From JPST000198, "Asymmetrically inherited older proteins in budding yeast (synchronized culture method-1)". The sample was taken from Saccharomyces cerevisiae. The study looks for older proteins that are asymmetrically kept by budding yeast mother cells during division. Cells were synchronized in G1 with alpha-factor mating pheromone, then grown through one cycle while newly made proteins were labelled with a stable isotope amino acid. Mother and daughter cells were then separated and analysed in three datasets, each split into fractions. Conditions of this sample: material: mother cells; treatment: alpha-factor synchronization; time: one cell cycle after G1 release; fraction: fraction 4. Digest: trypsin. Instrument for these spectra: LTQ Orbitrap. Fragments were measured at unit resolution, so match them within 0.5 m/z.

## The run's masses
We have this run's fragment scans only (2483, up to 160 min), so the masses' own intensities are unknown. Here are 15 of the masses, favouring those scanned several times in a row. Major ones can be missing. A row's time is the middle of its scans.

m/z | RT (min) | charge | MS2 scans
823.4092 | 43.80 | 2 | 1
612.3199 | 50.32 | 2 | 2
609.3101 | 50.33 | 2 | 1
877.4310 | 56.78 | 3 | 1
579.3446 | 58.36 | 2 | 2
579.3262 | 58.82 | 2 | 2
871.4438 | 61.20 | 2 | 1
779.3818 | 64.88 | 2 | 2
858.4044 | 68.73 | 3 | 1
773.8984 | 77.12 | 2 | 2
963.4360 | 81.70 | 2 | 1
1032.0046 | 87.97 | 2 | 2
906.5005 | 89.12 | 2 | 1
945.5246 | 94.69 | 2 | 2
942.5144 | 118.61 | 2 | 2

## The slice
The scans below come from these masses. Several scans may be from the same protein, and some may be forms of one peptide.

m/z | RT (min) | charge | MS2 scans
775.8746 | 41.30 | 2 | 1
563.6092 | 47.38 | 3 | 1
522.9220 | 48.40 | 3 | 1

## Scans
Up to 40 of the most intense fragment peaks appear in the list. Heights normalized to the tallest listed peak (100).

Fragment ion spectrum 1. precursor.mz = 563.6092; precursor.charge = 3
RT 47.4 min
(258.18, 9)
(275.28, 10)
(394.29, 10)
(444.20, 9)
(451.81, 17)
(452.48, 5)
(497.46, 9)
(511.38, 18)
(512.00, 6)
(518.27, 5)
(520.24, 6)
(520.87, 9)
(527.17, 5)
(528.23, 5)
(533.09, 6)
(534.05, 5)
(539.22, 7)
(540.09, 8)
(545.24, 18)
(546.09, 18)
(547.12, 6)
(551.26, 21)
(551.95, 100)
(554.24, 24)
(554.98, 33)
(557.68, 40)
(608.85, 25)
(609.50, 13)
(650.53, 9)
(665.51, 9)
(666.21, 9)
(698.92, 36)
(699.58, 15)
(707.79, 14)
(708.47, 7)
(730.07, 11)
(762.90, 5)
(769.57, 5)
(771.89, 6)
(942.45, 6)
Interpretation: ETEIGKEDHVFEQK
Confidence: 0.99
Runners-up: none found
From: Uncharacterized protein YFR016C (YFR016C, P43597)
What each peak is: 275.28 is y2, 551.26 is y4, 650.53 is y5, 608.85 is y10^2, 665.51 is y11^2, 444.20 is y11^3, 730.07 is y12^2, 520.24 is b9^2, 707.79 is b12^2, 258.18 is y2-NH3, 511.38 is b9-H2O^2, 698.92 is b12-H2O^2, 762.90 is b13-H2O^2, 394.29 is b7^2 or y6^2, 451.81 is y7^2 or b8^2, 557.68 is precursor-H2O^3

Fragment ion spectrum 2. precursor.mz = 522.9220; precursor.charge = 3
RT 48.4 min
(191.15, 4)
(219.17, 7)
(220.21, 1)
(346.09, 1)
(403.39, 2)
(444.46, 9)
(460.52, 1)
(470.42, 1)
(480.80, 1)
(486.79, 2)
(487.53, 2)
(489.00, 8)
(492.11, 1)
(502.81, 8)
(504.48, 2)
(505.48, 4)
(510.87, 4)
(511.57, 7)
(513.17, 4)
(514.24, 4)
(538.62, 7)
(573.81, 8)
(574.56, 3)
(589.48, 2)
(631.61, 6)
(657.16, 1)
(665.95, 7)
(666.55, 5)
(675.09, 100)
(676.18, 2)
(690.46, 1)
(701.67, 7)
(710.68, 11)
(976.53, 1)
Interpretation: FASDAVGNDTLEHGK(+6)
Confidence: 0.99
Runners-up: none found
From: NAD-specific glutamate dehydrogenase (GDH2, P33327)
What each peak is: 976.53 is y9, 489.00 is y9^2, 538.62 is y10^2, 573.81 is y11^2, 631.61 is y12^2, 675.09 is y13^2, 710.68 is y14^2, 219.17 is b2, 665.95 is y13-H2O^2, 444.46 is y13-H2O^3, 191.15 is a2

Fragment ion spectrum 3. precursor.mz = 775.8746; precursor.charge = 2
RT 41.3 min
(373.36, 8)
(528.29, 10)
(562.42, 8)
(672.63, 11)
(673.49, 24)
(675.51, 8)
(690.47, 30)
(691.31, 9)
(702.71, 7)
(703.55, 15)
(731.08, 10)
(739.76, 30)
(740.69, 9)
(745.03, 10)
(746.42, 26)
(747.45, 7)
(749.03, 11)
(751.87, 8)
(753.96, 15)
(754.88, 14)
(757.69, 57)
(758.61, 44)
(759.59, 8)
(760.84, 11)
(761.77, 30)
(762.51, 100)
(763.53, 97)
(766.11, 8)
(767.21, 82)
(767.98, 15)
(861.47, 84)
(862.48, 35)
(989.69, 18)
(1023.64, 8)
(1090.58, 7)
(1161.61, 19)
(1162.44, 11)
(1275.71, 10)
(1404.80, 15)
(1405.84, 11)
Interpretation: IREEFADQTANEK
Confidence: 0.99
Runners-up: none found
From: ISWI chromatin-remodeling complex ATPase ISW1 (ISW1, P38144)
What each peak is: 562.42 is y5, 690.47 is y6, 1023.64 is y9, 528.29 is b4, 675.51 is b5, 746.42 is b6, 861.47 is b7, 989.69 is b8, 1090.58 is b9, 1161.61 is b10, 1275.71 is b11, 1404.80 is b12, 373.36 is y3-NH3, 673.49 is y6-NH3, 767.21 is precursor-H2O^2, 691.31 is y6+i, 747.45 is b6+i, 862.48 is b7+i, 1162.44 is b10+i, 1405.84 is b12+i

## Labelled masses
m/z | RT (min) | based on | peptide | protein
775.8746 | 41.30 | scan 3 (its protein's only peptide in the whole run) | IREEFADQTANEK | ISW1 (rests on one peptide)
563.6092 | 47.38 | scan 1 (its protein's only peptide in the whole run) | ETEIGKEDHVFEQK | YFR016C (rests on one peptide)
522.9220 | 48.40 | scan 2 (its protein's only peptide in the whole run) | FASDAVGNDTLEHGK(+6) | GDH2 (rests on one peptide)